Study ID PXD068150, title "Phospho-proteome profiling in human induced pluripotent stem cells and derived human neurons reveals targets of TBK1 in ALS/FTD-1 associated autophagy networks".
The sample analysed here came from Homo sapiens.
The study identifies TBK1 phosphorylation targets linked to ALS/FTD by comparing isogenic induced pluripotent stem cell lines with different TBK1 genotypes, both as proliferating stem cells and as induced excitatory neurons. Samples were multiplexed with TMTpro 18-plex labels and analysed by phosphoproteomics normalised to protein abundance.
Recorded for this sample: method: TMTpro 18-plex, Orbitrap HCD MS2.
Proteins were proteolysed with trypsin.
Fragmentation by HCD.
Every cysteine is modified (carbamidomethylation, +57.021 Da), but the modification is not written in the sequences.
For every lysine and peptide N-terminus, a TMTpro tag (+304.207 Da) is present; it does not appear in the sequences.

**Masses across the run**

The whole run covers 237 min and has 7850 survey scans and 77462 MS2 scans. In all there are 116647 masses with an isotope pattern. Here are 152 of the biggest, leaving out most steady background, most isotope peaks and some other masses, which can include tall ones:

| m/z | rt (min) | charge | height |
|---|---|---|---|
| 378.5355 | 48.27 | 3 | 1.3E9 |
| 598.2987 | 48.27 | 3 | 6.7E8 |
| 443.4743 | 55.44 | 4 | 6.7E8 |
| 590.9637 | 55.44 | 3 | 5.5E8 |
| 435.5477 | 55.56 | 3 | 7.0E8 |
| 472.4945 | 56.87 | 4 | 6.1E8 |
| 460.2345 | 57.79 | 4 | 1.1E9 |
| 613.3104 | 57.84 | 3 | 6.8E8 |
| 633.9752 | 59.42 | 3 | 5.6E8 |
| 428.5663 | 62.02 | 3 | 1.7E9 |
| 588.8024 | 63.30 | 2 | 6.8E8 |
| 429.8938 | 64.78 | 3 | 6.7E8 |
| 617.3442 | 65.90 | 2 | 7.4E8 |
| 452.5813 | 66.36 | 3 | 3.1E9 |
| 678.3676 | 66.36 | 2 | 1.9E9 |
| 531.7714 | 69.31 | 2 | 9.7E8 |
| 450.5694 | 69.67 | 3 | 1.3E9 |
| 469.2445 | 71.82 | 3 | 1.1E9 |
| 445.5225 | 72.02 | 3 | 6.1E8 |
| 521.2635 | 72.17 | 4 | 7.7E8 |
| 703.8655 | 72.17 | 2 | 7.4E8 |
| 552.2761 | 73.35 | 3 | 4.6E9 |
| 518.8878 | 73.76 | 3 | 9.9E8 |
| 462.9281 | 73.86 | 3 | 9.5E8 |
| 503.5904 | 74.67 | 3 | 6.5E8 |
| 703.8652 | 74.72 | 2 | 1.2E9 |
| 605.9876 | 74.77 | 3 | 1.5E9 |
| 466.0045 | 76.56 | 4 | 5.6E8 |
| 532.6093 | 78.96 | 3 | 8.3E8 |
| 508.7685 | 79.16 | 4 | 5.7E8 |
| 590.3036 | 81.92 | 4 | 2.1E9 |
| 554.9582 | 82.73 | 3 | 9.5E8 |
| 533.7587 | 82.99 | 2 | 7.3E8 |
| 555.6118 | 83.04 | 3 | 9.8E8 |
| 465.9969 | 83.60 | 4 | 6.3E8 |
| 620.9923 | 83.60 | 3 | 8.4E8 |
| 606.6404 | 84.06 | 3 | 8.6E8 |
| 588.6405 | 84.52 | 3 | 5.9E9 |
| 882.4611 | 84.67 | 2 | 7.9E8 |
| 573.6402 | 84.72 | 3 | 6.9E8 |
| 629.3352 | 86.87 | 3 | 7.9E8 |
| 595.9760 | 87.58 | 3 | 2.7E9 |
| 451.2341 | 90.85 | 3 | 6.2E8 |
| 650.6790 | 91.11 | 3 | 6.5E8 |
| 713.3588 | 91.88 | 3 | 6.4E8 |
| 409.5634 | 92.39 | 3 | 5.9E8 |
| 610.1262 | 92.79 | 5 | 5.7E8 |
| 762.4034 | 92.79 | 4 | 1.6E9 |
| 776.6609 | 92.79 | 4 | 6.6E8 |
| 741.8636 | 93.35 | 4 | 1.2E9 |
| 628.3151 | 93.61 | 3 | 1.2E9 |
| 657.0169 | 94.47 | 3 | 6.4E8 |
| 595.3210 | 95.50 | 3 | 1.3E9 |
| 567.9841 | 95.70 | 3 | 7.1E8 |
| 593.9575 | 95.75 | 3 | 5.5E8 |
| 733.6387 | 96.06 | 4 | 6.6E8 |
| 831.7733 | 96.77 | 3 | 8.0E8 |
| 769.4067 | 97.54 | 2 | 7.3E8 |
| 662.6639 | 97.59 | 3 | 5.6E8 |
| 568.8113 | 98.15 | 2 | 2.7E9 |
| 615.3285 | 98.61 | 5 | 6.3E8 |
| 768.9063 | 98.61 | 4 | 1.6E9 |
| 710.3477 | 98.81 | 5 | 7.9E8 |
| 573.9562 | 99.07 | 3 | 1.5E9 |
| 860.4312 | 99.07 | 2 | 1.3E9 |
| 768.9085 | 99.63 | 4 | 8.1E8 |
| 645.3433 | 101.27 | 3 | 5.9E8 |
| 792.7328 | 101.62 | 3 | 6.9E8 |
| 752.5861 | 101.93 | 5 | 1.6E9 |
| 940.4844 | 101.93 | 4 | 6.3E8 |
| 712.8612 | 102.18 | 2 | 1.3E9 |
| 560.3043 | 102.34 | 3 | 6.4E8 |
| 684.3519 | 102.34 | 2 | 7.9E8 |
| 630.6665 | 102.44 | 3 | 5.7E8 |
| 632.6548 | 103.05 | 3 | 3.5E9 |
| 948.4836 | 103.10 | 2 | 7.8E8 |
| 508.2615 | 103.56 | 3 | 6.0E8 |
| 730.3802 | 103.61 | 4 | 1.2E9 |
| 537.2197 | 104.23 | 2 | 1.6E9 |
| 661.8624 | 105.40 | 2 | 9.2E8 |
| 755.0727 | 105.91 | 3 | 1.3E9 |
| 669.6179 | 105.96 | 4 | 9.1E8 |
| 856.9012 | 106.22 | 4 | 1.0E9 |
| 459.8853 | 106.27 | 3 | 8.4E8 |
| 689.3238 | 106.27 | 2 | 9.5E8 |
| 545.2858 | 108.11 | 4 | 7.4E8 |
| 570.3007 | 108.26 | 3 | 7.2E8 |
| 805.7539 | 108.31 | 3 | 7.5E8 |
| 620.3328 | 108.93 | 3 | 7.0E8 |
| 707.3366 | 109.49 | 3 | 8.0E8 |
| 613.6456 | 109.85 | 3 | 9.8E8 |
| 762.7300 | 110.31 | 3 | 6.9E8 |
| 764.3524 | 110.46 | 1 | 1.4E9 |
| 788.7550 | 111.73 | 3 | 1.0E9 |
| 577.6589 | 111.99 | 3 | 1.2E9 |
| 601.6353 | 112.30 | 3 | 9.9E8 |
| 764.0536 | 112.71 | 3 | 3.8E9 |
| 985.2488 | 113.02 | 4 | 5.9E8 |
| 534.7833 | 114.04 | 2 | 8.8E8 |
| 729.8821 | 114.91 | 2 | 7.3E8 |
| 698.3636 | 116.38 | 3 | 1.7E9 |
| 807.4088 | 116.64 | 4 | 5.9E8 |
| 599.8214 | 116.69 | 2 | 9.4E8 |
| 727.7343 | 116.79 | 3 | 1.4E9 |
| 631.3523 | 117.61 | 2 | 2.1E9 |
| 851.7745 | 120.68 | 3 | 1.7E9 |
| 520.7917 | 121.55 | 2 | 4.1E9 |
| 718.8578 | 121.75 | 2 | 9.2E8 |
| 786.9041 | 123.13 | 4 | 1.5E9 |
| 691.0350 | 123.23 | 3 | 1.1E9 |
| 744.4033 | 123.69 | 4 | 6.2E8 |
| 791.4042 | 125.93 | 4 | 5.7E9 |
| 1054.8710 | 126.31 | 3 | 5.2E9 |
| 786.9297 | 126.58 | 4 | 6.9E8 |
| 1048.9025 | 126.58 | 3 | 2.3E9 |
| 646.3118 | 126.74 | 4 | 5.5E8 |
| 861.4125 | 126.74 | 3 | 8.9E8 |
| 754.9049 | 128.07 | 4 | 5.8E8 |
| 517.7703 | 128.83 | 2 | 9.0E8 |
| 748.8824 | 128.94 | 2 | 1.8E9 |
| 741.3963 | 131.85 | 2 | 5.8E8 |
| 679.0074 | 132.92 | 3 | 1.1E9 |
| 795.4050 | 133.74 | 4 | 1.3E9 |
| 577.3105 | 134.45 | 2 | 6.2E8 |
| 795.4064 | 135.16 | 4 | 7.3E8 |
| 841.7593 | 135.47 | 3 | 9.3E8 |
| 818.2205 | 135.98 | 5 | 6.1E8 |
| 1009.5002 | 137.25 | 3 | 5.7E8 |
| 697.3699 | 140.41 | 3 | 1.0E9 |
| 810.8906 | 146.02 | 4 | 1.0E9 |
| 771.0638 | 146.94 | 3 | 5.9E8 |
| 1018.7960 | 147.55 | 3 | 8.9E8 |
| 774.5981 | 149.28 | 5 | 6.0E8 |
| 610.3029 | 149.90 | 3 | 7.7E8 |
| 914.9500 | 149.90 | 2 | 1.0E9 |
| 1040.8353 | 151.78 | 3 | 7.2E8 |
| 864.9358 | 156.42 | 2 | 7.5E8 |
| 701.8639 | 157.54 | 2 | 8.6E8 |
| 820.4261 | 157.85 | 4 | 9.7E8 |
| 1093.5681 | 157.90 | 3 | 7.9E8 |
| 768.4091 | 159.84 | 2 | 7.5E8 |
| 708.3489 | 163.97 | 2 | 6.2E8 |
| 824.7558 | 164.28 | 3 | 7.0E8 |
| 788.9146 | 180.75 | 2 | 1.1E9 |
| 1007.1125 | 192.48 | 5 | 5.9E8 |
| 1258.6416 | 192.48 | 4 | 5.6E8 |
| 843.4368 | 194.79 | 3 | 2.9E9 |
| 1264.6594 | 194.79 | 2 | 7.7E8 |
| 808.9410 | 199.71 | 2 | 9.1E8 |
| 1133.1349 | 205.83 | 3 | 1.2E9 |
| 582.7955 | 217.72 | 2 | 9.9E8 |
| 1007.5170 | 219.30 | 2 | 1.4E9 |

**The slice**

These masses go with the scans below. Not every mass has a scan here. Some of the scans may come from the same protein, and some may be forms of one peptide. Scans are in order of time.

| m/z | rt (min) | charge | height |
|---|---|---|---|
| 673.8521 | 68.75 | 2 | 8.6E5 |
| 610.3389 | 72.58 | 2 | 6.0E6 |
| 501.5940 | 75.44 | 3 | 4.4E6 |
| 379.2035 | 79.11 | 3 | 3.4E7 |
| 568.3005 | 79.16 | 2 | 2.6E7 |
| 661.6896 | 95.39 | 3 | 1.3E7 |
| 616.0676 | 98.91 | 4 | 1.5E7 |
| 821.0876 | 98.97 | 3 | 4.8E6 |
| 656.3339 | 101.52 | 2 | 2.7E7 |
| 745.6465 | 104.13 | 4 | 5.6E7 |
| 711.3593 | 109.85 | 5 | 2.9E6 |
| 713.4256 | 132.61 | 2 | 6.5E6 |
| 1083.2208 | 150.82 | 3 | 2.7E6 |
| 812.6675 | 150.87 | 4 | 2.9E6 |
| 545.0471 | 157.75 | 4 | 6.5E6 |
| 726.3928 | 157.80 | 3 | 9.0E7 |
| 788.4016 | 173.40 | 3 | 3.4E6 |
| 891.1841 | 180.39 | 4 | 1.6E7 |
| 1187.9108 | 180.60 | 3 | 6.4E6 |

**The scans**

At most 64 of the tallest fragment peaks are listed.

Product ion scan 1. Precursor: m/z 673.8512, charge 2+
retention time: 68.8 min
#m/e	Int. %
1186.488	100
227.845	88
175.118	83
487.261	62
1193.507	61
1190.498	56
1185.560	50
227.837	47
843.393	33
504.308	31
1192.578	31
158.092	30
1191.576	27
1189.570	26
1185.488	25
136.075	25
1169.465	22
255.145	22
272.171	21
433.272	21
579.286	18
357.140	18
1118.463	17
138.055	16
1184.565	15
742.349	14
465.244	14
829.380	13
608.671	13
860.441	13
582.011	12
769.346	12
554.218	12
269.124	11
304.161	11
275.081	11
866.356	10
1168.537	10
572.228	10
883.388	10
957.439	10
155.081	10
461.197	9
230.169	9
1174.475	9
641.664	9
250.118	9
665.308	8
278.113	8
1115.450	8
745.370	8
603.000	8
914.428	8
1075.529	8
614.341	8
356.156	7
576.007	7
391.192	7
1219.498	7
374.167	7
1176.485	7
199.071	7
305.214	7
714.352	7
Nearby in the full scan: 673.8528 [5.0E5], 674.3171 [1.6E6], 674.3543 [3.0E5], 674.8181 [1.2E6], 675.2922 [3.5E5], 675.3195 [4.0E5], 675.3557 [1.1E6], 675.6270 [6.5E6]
Best match: QAPGSDSQPR
Match confidence: almost certain, 99%
Protein: Sphingomyelin phosphodiesterase 4 (SMPD4, Q9NXE4)
Ions assigned:
ion	m/z
y1	175.118
y4	487.261
y8	843.393
b2	504.308
y1-17	158.092
y2-17	255.145
y2	272.171
b1	433.272
internal-PGSD	357.140
b6	860.441
internal-PGSDSQ	572.228
y9	914.428
b8	1075.529
whole tag	305.214
Another precursor seems to contribute: CNYSQSER (2+), giving y2 304.161, y3 391.192, b2 579.286, b3 742.349, y6 769.346, b4 829.380, y7 883.388, b5 957.439

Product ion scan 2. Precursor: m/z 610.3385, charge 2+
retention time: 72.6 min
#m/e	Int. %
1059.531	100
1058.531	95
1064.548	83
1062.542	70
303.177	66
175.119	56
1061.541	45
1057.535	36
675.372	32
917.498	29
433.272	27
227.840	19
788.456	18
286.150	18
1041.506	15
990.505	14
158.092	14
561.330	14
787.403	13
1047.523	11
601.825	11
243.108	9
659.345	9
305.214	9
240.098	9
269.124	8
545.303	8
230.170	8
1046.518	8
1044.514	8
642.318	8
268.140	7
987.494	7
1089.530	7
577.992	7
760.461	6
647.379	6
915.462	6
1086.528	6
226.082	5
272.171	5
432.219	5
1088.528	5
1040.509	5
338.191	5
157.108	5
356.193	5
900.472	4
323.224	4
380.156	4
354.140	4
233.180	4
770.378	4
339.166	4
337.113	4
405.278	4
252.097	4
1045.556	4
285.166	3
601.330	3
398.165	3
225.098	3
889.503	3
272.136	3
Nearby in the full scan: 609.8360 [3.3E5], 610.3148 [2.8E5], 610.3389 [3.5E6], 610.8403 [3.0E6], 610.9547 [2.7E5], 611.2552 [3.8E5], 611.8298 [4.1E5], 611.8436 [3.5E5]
Best match: QQNLEQR
Match confidence: almost certain, 99%
Protein: MICAL-like protein 1 (MICALL1, Q8N3F8)
Ions assigned:
ion	m/z
y2	303.177
y1	175.119
b3	675.372
b5	917.498
b1	433.272
b4	788.456
y2-17	286.150
y1-17	158.092
b2	561.330
y6	787.403
p-17^2	601.825
y5	659.345
whole tag	305.214
y4	545.303
y5-17	642.318
a4	760.461
a3	647.379
y3	432.219
y1-18	157.108
internal-QNL	356.193
b5-17	900.472
y6-17	770.378
a1	405.278
b6	1045.556
y2-18	285.166
p-18^2	601.330
a5	889.503

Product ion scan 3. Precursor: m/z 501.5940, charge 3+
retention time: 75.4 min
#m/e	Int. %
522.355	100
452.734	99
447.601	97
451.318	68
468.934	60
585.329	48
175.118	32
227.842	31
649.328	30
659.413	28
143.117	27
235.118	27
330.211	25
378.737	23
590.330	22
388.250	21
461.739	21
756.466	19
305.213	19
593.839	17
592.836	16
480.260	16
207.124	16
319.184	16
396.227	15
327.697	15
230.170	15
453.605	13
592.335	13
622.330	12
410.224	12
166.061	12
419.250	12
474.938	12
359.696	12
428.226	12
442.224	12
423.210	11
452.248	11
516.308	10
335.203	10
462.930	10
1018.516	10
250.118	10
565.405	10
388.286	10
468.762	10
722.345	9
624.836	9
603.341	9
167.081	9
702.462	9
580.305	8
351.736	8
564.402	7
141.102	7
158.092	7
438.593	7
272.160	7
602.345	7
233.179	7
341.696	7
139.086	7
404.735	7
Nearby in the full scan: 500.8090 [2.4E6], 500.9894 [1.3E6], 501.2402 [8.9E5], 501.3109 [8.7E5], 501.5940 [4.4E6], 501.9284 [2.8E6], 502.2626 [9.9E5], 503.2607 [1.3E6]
Best match: M[Oxidation]QS[Phospho]PHAK
Match confidence: almost certain, 99%
Protein: Sphingomyelin phosphodiesterase 4 (SMPD4, Q9NXE4)
Ions assigned:
ion	m/z
y2	522.355
y1	451.318
p-98^3	468.934
b3-98	649.328
y3	659.413
y3^2	330.211
y4^2	378.737
y4	756.466
whole tag	305.213
p-64^3	480.260
b5-98^2	442.224
b1	452.248
b2-64	516.308
b2	580.305

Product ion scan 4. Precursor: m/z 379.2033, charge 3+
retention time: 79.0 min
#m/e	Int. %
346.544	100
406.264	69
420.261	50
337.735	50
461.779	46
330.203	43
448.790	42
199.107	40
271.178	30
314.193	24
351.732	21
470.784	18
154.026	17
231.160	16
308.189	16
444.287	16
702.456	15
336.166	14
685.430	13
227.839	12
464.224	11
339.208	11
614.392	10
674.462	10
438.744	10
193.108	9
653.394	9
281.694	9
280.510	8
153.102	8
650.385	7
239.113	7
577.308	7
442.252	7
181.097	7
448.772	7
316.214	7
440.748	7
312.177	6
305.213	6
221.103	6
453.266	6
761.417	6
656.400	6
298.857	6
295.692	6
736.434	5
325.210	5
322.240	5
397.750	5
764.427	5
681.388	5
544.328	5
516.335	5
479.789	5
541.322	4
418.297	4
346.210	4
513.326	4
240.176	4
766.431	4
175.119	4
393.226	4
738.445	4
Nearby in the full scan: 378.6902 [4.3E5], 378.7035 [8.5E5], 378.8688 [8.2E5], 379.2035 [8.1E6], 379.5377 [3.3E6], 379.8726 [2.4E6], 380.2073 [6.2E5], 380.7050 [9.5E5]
Best match: RLGAHT[Phospho]P
Match confidence: almost certain, 99%
Protein: Amyloid beta precursor protein binding family B member 1 (APBB1, O00213)
Ions assigned:
ion	m/z
p-98^3	346.544
b5^2	420.261
b6-98^2	461.779
y2-98	199.107
b4^2	351.732
b1^2	231.160
b4	702.456
y3-98	336.166
b4-17	685.430
y5-98	464.224
b3-17	614.392
a4	674.462
y6-98	577.308
b3^2	316.214
whole tag	305.213

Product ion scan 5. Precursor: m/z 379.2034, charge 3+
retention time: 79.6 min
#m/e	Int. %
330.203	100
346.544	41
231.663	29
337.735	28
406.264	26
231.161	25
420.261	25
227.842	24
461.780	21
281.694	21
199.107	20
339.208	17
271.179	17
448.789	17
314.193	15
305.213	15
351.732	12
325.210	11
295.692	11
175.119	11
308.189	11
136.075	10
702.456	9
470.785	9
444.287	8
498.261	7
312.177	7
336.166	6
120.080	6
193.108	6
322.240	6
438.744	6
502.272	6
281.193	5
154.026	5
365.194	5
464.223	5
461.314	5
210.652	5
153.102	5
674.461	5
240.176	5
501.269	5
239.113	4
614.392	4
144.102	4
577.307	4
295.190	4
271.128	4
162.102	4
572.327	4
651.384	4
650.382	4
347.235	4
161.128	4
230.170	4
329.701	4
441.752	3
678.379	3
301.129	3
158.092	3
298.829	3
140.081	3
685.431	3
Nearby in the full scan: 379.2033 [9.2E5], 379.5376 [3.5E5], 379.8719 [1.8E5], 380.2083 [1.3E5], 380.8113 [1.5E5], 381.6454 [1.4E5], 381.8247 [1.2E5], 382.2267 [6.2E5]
Same precursor as scan 4. The peaks in common include scan 4's b1^2, b4, b4^2 and b5^2.
Best match: RLGAHT[Phospho]P
Match confidence: almost certain, 98%
Protein: Amyloid beta precursor protein binding family B member 1 (APBB1, O00213)
Ions assigned:
ion	m/z
p-98^3	346.544
b1^2	231.161
b5^2	420.261
b6-98^2	461.780
y2-98	199.107
whole tag	305.213
b4^2	351.732
b4	702.456
y3-98	336.166
y5-98	464.223
b1	461.314
a4	674.461
b3-17	614.392
y6-98	577.307
b4-17	685.431

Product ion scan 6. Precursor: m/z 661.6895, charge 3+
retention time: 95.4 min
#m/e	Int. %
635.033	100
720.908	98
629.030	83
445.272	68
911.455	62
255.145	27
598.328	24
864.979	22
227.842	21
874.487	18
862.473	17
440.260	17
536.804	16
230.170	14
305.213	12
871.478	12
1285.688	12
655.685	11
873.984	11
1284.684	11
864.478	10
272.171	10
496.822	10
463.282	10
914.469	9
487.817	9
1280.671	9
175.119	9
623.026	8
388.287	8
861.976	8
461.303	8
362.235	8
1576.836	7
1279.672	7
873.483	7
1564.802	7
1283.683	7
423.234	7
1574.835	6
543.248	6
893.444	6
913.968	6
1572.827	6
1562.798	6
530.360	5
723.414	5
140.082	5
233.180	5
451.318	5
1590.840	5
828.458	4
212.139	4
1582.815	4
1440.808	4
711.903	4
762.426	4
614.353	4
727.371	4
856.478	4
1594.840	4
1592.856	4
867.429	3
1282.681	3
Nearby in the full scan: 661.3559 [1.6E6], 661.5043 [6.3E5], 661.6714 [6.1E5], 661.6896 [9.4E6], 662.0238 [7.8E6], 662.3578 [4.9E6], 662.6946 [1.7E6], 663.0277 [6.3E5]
Best match: GT[Phospho]PKPSEGTPAPR
Match confidence: almost certain, 99%
Protein: MICAL-like protein 1 (MICALL1, Q8N3F8)
Ions assigned:
ion	m/z
y11^2	720.908
p-98^3	629.030
b2-98	445.272
y9	911.455
y2-17	255.145
y6	598.328
y4	440.260
b4^2	536.804
whole tag	305.213
p-18^3	655.685
y2	272.171
b4-98^2	487.817
y1	175.119
b1	362.235
y4-17	423.234
b2	543.248
y9-18	893.444
internal-PK	530.360
b9-98^2	723.414
y11	1440.808
y11-18^2	711.903
y12-98^2	762.426
y7	727.371

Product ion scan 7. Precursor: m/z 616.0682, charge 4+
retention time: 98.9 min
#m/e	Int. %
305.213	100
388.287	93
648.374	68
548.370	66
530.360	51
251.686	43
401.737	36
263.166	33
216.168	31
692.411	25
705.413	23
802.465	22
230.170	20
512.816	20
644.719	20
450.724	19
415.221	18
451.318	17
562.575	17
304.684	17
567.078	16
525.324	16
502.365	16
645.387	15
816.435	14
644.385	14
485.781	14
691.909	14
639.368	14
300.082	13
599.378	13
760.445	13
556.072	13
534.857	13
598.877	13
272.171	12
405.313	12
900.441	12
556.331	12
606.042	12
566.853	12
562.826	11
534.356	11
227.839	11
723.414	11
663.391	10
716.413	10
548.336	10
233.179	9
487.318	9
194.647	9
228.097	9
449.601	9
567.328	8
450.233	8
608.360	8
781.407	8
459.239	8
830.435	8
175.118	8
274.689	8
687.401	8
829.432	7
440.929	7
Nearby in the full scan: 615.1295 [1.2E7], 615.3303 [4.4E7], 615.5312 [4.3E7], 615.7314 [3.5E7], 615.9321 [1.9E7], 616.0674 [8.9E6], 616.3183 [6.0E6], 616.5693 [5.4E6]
Best match: KASESTT[Phospho]PAPPT[Phospho]PRPR
Match confidence: more likely than not, 80%
Could also be: KASEST[Phospho]TPAPPT[Phospho]PRPR (less likely, 15%)
The doubt is over which residue is modified.
Protein: MICAL-like protein 1 (MICALL1, Q8N3F8)
Ions assigned (best match):
ion	m/z
whole tag	305.213
b7-98^2	648.374
y7-98^2	401.737
y4^2	263.166
y6-98	705.413
y7-98	802.465
b4^2	512.816
y7^2	450.724
y5-98^2	304.684
y4	525.324
y9-98^2	485.781
y2	272.171
y7	900.441
b5^2	556.331
y5-98	608.360
b9^2	781.407
y1	175.118

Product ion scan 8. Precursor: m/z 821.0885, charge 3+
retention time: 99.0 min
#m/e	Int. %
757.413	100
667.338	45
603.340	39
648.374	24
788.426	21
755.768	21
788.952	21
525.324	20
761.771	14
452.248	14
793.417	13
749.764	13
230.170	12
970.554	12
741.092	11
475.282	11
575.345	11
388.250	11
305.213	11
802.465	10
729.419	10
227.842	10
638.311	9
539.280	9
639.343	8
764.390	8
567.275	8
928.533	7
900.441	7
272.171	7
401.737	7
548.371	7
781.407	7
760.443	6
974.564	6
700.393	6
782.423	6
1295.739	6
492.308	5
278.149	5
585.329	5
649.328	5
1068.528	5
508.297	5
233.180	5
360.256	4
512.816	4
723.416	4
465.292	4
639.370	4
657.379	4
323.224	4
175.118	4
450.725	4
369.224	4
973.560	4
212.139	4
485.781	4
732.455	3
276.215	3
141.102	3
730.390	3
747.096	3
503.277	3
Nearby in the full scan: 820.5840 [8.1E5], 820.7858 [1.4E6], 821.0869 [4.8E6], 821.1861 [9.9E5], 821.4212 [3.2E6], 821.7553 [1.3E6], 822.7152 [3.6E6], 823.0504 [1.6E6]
Best match: KASESTT[Phospho]PAPPT[Phospho]PRPR
Match confidence: more likely than not, 75%
Could also be: KASES[Phospho]TTPAPPT[Phospho]PRPR (less likely, 10%)
The doubt is over which residue is modified.
Protein: MICAL-like protein 1 (MICALL1, Q8N3F8)
Ions assigned (best match):
ion	m/z
b7-98^2	648.374
p-98^3	788.426
y4	525.324
y9-98	970.554
whole tag	305.213
y7-98	802.465
y7	900.441
y2	272.171
y7-98^2	401.737
b9^2	781.407
b7-98	1295.739
y9	1068.528
y4-17	508.297
b4^2	512.816
y1	175.118
y7^2	450.725
y9-98^2	485.781

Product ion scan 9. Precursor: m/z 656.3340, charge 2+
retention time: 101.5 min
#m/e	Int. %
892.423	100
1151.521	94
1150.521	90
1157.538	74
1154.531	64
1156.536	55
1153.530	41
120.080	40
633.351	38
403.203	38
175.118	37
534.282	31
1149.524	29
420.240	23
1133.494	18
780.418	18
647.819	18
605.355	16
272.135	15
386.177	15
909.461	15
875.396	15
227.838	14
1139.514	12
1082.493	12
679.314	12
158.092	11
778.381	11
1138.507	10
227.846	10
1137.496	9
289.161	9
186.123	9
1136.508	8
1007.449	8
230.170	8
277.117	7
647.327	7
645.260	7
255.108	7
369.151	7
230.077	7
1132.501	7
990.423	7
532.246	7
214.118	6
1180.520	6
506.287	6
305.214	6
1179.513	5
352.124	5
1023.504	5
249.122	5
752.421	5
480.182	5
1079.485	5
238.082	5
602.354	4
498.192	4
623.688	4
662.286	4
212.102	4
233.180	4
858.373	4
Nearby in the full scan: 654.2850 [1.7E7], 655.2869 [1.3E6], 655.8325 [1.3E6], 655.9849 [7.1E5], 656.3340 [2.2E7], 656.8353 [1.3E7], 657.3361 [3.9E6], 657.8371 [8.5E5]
Best match: DNVFENNR
Match confidence: almost certain, 99%
Protein: MICAL-like protein 1 (MICALL1, Q8N3F8)
Ions assigned:
ion	m/z
y7	892.423
imm. F	120.080
b3	633.351
y3	403.203
y1	175.118
b2	534.282
b1	420.240
b4	780.418
p-17^2	647.819
a3	605.355
y2-17	272.135
y3-17	386.177
b5	909.461
y7-17	875.396
y5	679.314
y1-17	158.092
y6	778.381
y2	289.161
internal-NV-28	186.123
internal-FE	277.117
p-18^2	647.327
y4	532.246
internal-NV	214.118
a2	506.287
whole tag	305.214
b6	1023.504
internal-FE-28	249.122
a4	752.421
y5-17	662.286

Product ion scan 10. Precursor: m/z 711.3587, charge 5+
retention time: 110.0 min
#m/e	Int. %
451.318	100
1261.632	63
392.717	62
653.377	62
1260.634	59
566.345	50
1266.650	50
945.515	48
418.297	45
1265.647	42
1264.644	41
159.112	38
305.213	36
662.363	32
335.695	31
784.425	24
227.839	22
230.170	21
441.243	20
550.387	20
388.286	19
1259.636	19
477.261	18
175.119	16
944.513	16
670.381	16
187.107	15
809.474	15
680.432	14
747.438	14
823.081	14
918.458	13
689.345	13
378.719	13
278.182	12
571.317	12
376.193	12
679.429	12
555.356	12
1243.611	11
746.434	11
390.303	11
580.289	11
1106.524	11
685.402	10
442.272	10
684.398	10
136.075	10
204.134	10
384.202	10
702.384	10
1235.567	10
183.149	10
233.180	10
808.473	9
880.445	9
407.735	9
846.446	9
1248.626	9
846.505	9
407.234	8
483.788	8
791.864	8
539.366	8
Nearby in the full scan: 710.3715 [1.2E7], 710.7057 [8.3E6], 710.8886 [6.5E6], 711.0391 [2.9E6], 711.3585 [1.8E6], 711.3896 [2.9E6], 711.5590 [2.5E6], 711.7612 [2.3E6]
Best match: LHDNPLTDENKEHEADTANM[Oxidation]SDK
Match confidence: almost certain, 99%
Protein: N-alpha-acetyltransferase 15, NatA auxiliary subunit (NAA15, Q9BXJ9)
Ions assigned:
ion	m/z
y1	451.318
b4^2	392.717
y3	653.377
y2	566.345
b1	418.297
whole tag	305.213
b3^2	335.695
b4	784.425
b5^2	441.243
b3	670.381
b16^3	823.081
b19^3	918.458
b2^2	278.182
b2	555.356
a1	390.303
b4-17^2	384.202
b18^3	880.445

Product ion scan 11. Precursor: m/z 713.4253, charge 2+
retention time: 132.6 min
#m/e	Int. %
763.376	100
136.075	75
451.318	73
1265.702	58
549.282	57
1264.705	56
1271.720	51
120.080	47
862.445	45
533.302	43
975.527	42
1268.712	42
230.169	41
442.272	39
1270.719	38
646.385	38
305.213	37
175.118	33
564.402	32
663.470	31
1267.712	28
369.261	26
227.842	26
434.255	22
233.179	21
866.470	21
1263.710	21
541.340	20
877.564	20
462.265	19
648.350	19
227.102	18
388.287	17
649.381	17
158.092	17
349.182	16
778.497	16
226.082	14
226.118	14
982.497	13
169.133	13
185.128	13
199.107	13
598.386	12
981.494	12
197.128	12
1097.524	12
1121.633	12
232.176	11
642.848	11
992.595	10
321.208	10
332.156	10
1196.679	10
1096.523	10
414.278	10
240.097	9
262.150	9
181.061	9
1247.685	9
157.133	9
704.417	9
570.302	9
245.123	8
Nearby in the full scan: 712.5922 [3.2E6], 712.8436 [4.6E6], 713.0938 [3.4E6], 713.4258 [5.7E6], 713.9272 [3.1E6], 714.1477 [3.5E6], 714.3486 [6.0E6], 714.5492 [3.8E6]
Best match: EDVDVLK
Match confidence: almost certain, 99%
Protein: Replication termination factor 2 (RTF2, Q9BY42)
Ions assigned:
ion	m/z
b4	763.376
y1	451.318
b2	549.282
b5	862.445
b6	975.527
whole tag	305.213
y2	564.402
y3	663.470
b1	434.255
y5	877.564
b3	648.350
y4	778.497
y6	992.595
p-18^2	704.417

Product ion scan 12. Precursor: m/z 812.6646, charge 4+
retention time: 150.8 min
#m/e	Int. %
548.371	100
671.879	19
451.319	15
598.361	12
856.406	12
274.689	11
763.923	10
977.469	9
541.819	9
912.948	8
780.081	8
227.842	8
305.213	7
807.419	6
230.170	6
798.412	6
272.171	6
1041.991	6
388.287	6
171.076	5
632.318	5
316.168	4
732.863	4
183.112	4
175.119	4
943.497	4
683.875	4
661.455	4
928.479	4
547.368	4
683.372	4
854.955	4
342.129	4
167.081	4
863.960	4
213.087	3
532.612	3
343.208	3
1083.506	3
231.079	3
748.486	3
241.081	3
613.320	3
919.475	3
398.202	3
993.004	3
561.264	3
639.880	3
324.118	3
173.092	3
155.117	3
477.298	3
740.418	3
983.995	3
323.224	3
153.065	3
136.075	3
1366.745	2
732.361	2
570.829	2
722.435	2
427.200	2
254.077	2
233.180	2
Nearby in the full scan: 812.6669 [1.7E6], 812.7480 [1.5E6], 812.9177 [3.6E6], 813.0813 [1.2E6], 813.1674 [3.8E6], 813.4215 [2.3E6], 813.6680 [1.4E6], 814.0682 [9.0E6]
Best match: SKEELM[Oxidation]SS[Phospho]DLEETAGSTSIPK
Match confidence: about even, 50%
Could also be: SKEELM[Oxidation]S[Phospho]SDLEETAGSTSIPK (about even, 50%)
The doubt is over which residue is modified.
Protein: Nucleolar protein 56 (NOP56, O00567)
Ions assigned (best match):
ion	m/z
y2	548.371
b6^2	671.879
y1	451.319
b5^2	598.361
b9^2	856.406
y2^2	274.689
b11^2	977.469
b4^2	541.819
b10^2	912.948
whole tag	305.213
b9-98^2	807.419
b12^2	1041.991
y3	661.455
b11-98^2	928.479
b10-98^2	863.960
y17^2	1083.506
y4	748.486
b12-98^2	993.004
internal-TA	173.092
b3^2	477.298

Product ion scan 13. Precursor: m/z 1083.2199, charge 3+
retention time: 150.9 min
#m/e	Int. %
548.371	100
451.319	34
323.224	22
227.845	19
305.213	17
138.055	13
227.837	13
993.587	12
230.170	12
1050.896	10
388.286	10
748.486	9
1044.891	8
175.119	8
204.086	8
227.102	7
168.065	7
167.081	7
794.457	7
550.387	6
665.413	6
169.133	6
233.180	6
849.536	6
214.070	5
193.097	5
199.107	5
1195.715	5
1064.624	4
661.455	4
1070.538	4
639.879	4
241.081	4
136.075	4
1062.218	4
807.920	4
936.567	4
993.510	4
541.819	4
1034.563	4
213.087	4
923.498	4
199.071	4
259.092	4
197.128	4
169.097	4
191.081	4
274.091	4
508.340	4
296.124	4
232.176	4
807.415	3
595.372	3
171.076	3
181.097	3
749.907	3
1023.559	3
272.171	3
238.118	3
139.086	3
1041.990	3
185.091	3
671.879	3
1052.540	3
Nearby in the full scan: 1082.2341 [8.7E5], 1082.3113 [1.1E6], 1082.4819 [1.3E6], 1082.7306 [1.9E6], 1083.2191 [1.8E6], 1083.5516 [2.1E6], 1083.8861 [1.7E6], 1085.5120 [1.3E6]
Best match: SKEELM[Oxidation]SS[Phospho]DLEETAGSTSIPK
Match confidence: about even, 60%
Could also be: SKEELM[Oxidation]S[Phospho]SDLEETAGSTSIPK (about even, 40%)
The doubt is over which residue is modified.
Protein: Nucleolar protein 56 (NOP56, O00567)
Ions assigned (best match):
ion	m/z
y2	548.371
y1	451.319
whole tag	305.213
y7	993.587
y4	748.486
y5	849.536
b5	1195.715
y8	1064.624
y3	661.455
b9-98^2+i	807.920
y6	936.567
b4^2	541.819
b9-98^2	807.415
b8-98^2	749.907
b12^2	1041.990
b6^2	671.879

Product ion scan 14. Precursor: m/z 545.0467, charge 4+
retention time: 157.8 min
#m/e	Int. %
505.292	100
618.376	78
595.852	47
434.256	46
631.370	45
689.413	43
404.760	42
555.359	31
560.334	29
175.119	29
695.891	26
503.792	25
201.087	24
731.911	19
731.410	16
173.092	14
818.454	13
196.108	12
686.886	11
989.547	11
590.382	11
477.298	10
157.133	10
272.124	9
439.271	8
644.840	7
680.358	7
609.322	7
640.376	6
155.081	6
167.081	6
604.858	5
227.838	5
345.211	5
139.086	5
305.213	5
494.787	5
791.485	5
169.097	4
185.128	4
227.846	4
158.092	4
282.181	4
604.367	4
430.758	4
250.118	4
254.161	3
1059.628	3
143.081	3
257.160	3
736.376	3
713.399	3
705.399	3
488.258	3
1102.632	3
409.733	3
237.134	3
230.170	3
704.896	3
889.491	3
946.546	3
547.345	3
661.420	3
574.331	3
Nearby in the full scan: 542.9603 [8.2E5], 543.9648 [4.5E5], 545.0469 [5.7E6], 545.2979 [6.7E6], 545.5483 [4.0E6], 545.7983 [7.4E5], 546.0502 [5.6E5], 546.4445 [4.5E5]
Best match: EALAEAALES[Phospho]PRPALVR
Match confidence: almost certain, 99%
Protein: Na(+)/H(+) exchange regulatory cofactor NHE-RF1 (NHERF1, O14745)
Ions assigned:
ion	m/z
b2	505.292
b3	618.376
y11-98^2	595.852
b1	434.256
y12-98^2	631.370
b4	689.413
y7^2	404.760
y5	555.359
y10-98^2	560.334
y1	175.119
y13-98^2	695.891
y9-98^2	503.792
internal-AE	201.087
y14-98^2+i	731.911
y14-98^2	731.410
internal-AE-28	173.092
b5	818.454
a3	590.382
a2	477.298
internal-AL-28	157.133
internal-AEA	272.124
y8-98^2	439.271
y11^2	644.840
y12^2	680.358
y10^2	609.322
whole tag	305.213
y7-17	791.485
internal-PA	169.097
internal-AL	185.128
y1-17	158.092
internal-PAL	282.181
internal-PR	254.161
internal-AA	143.081
y2-17	257.160
y8^2	488.258
b6	889.491
a4	661.420

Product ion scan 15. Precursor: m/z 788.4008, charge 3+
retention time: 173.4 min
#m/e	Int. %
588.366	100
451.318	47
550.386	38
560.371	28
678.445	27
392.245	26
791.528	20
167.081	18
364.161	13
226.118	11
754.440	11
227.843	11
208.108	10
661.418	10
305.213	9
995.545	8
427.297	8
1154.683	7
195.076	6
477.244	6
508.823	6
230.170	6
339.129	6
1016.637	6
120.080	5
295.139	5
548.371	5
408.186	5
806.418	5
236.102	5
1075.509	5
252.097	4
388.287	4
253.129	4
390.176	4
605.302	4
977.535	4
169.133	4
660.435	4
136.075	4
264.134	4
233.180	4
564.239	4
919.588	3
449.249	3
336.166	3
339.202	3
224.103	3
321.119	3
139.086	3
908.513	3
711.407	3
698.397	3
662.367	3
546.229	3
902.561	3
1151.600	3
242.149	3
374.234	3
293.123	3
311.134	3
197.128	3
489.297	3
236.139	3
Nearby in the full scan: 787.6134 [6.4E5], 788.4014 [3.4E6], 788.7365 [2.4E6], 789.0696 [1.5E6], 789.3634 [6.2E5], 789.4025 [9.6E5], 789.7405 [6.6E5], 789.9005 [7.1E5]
Best match: SPVPS[Phospho]PGSSS[Phospho]PQLQVK
Match confidence: more likely than not, 75%
Could also be: SPVPS[Phospho]PGSS[Phospho]SPQLQVK (less likely, 15%); SPVPS[Phospho]PGS[Phospho]SSPQLQVK (less likely, 5%)
The doubt is over which residue is modified.
Protein: MICAL-like protein 1 (MICALL1, Q8N3F8)
Ions assigned (best match):
ion	m/z
b3	588.366
y1	451.318
y2	550.386
a3	560.371
y3	678.445
b1	392.245
y4	791.528
internal-PQ	226.118
b5-98	754.440
y3-17	661.418
whole tag	305.213
b8-98	995.545
y6^2	508.823
y6	1016.637
b8-18	1075.509
internal-PV-28	169.133
y3-18	660.435
y5	919.588
internal-PQL	339.202
b7-98	908.513
y5-17	902.561
internal-QL	242.149
internal-PV	197.128
b2	489.297

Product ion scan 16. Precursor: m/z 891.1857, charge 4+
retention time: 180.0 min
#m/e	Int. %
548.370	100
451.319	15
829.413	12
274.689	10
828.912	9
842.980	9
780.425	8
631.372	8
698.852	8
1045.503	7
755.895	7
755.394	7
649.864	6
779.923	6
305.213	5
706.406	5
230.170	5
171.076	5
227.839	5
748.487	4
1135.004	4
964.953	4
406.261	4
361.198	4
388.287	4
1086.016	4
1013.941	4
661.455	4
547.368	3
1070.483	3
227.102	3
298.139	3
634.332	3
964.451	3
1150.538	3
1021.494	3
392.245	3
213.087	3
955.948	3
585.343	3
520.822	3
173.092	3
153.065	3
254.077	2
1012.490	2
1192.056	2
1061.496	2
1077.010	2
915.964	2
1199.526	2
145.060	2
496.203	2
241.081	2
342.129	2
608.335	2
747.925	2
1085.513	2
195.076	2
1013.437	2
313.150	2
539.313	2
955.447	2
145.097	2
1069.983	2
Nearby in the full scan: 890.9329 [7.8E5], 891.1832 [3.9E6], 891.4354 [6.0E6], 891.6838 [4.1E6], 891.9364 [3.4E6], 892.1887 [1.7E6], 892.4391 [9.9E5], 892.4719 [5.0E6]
Best match: SFS[Phospho]KEELM[Oxidation]S[Phospho]SDLEETAGSTSIPK
Match confidence: about even, 50%
Could also be: SFS[Phospho]KEELM[Oxidation]SS[Phospho]DLEETAGSTSIPK (about even, 50%)
The doubt is over which residue is modified.
Protein: Nucleolar protein 56 (NOP56, O00567)
Ions assigned (best match):
ion	m/z
y2	548.370
y1	451.319
b8^2+i	829.413
y2^2	274.689
b8^2	828.912
b8-98^2+i	780.425
b6^2	698.852
b7^2+i	755.895
b7^2	755.394
b6-98^2	649.864
b8-98^2	779.923
whole tag	305.213
b7-98^2	706.406
y4	748.487
b11-98^2+i	964.953
b13-98^2+i	1086.016
b11^2+i	1013.941
y3	661.455
b12^2+i	1070.483
b5^2	634.332
b11-98^2	964.451
b1	392.245
b5-98^2	585.343
b4-98^2	520.822
internal-TA	173.092
internal-GS	145.060
b3-98	608.335
b13-98^2	1085.513
b11^2	1013.437
b2	539.313
internal-TA-28	145.097
b12^2	1069.983

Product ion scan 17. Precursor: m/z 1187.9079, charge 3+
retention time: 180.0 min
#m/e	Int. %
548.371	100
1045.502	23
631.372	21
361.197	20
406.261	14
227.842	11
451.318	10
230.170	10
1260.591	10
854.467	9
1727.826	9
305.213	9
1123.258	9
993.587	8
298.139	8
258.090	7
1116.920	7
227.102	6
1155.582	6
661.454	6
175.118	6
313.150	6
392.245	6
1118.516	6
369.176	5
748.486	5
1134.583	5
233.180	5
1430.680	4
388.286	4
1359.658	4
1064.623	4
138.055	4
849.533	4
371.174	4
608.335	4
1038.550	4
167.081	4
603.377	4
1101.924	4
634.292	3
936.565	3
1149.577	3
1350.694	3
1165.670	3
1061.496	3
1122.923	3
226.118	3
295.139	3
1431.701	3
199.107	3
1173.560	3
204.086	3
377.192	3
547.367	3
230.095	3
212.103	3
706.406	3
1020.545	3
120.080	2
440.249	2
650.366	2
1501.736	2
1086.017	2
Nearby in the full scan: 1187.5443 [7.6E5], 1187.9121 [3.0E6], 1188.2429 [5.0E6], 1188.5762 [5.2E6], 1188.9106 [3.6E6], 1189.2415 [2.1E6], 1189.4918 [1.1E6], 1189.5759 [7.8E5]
Best match: SFS[Phospho]KEELM[Oxidation]SS[Phospho]DLEETAGSTSIPK
Match confidence: about even, 50%
Could also be: SFS[Phospho]KEELM[Oxidation]S[Phospho]SDLEETAGSTSIPK (about even, 40%)
The doubt is over which residue is modified.
Protein: Nucleolar protein 56 (NOP56, O00567)
Ions assigned (best match):
ion	m/z
y2	548.371
y1	451.318
whole tag	305.213
y7	993.587
y3	661.454
b1	392.245
y4	748.486
y8	1064.623
y5	849.533
b3-98	608.335
y6	936.565
y9	1165.670
b7-98^2	706.406
imm. F	120.080

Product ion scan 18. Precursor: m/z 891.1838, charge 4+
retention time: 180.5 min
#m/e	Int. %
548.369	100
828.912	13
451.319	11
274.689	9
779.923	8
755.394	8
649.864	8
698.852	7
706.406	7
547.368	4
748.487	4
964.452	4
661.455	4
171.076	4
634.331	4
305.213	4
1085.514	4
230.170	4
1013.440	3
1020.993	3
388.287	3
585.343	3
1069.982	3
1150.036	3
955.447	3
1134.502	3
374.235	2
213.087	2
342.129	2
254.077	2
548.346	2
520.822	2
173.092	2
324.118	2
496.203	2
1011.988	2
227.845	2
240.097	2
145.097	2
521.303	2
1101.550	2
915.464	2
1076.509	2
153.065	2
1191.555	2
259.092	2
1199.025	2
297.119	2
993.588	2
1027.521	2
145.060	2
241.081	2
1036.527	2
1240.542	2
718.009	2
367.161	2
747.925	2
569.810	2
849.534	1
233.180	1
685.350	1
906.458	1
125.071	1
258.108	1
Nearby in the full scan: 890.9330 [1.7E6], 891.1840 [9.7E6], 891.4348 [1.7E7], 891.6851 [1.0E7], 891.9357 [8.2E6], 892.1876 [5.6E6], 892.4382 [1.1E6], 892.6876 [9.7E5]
Best match: S[Phospho]FSKEELM[Oxidation]S[Phospho]SDLEETAGSTSIPK
Match confidence: about even, 45%
Could also be: S[Phospho]FSKEELM[Oxidation]SS[Phospho]DLEETAGSTSIPK (about even, 40%); SFS[Phospho]KEELM[Oxidation]S[Phospho]SDLEETAGSTSIPK (less likely, 5%); SFS[Phospho]KEELM[Oxidation]SS[Phospho]DLEETAGSTSIPK (less likely, 5%)
The doubt is over which residue is modified.
Protein: Nucleolar protein 56 (NOP56, O00567)
Ions assigned (best match):
ion	m/z
y2	548.369
b8^2	828.912
y1	451.319
y2^2	274.689
b8-98^2	779.923
b7^2	755.394
b6-98^2	649.864
b6^2	698.852
b7-98^2	706.406
y4	748.487
b11-98^2	964.452
y3	661.455
b5^2	634.331
whole tag	305.213
b13-98^2	1085.514
b11^2	1013.440
b12-98^2	1020.993
b5-98^2	585.343
b12^2	1069.982
b14-98^2	1150.036
b13^2	1134.502
b4-98^2	520.822
internal-TA	173.092
internal-TA-28	145.097
b2-98	521.303
internal-EE	259.092
b14^2	1199.025
y7	993.588
internal-GS	145.060
internal-EE-18	241.081
b15-18^2	1240.542
b4^2	569.810
y5	849.534

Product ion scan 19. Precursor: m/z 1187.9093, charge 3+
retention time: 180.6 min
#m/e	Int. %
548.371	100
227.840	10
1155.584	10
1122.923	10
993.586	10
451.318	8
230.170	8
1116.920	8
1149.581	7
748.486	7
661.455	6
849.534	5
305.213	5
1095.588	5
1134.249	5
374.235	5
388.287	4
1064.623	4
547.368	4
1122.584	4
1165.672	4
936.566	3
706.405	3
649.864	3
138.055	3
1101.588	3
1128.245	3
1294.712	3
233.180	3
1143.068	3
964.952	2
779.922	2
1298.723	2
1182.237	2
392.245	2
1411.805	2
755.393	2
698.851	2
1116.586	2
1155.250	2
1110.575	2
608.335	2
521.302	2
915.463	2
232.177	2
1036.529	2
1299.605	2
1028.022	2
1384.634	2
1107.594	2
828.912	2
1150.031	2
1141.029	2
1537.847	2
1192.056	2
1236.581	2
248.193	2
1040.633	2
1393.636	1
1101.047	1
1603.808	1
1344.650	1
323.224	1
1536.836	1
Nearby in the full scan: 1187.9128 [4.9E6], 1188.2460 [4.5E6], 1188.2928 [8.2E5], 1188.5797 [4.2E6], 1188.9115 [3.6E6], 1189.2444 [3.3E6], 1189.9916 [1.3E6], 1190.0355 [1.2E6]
Best match: S[Phospho]FSKEELM[Oxidation]SS[Phospho]DLEETAGSTSIPK
Match confidence: less likely, 30%
Could also be: S[Phospho]FSKEELM[Oxidation]S[Phospho]SDLEETAGSTSIPK (less likely, 25%); SFS[Phospho]KEELM[Oxidation]S[Phospho]SDLEETAGSTSIPK (less likely, 20%); SFS[Phospho]KEELM[Oxidation]SS[Phospho]DLEETAGSTSIPK (less likely, 20%)
The doubt is over which residue is modified.
Protein: Nucleolar protein 56 (NOP56, O00567)
Ions assigned (best match):
ion	m/z
y2	548.371
y7	993.586
y1	451.318
y4	748.486
y3	661.455
y5	849.534
whole tag	305.213
y8	1064.623
y9	1165.672
y6	936.566
b7-98^2	706.405
b6-98^2	649.864
y10	1294.712
b8-98^2	779.922
b6-98	1298.723
p-17^3	1182.237
b7-98	1411.805
b7^2	755.393
b6^2	698.851
p-98^3	1155.250
b3-98	608.335
b2-98	521.302
b8^2	828.912
b14-98^2	1150.031
y12+i	1537.847
b4-98	1040.633
y12	1536.836

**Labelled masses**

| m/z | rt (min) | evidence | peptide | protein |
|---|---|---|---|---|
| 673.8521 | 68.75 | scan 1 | QAPGSDSQPR | SMPD4 |
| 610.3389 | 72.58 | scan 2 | QQNLEQR | MICALL1 |
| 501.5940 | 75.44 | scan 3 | M[Oxidation]QS[Phospho]PHAK | SMPD4 |
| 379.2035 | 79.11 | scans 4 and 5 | RLGAHT[Phospho]P | APBB1 |
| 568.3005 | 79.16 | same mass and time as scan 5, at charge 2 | RLGAHT[Phospho]P | APBB1 |
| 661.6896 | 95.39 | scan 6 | GT[Phospho]PKPSEGTPAPR | MICALL1 |
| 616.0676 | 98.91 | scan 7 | KASESTT[Phospho]PAPPT[Phospho]PRPR (site uncertain) | MICALL1 |
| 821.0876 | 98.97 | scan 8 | KASESTT[Phospho]PAPPT[Phospho]PRPR (site uncertain) | MICALL1 |
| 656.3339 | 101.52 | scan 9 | DNVFENNR | MICALL1 |
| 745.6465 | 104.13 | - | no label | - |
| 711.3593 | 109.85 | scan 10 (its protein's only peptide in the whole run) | LHDNPLTDENKEHEADTANM[Oxidation]SDK | NAA15 (rests on one peptide) |
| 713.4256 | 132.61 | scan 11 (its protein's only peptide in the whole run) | EDVDVLK | RTF2 (rests on one peptide) |
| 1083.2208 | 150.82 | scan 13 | SKEELM[Oxidation]SS[Phospho]DLEETAGSTSIPK (site uncertain) | NOP56 |
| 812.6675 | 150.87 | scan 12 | SKEELM[Oxidation]SS[Phospho]DLEETAGSTSIPK (site uncertain) | NOP56 |
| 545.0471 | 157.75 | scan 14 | EALAEAALES[Phospho]PRPALVR | NHERF1 |
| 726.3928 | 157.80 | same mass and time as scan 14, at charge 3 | EALAEAALES[Phospho]PRPALVR | NHERF1 |
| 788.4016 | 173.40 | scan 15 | SPVPS[Phospho]PGSSS[Phospho]PQLQVK (site uncertain) | MICALL1 |
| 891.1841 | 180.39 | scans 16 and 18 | SFS[Phospho]KEELM[Oxidation]S[Phospho]SDLEETAGSTSIPK (site uncertain) | NOP56 |
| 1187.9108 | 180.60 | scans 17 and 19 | SFS[Phospho]KEELM[Oxidation]SS[Phospho]DLEETAGSTSIPK (site uncertain) | NOP56 |

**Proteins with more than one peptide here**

- Scans 1 and 3: 2 peptides of Sphingomyelin phosphodiesterase 4 (SMPD4, Q9NXE4). These scans cover residues 321-327 and 454-463 of its 866 residues.
- Scans 2, 6, 7, 8, 9 and 15: 5 peptides of MICAL-like protein 1 (MICALL1, Q8N3F8). These scans cover residues 57-64, 307-322, 354-366, 612-627 and 748-754 of its 863 residues.
- Scans 12, 13, 16, 17, 18 and 19: 2 peptides of Nucleolar protein 56 (NOP56, O00567). These scans cover residues 511-533 of its 594 residues.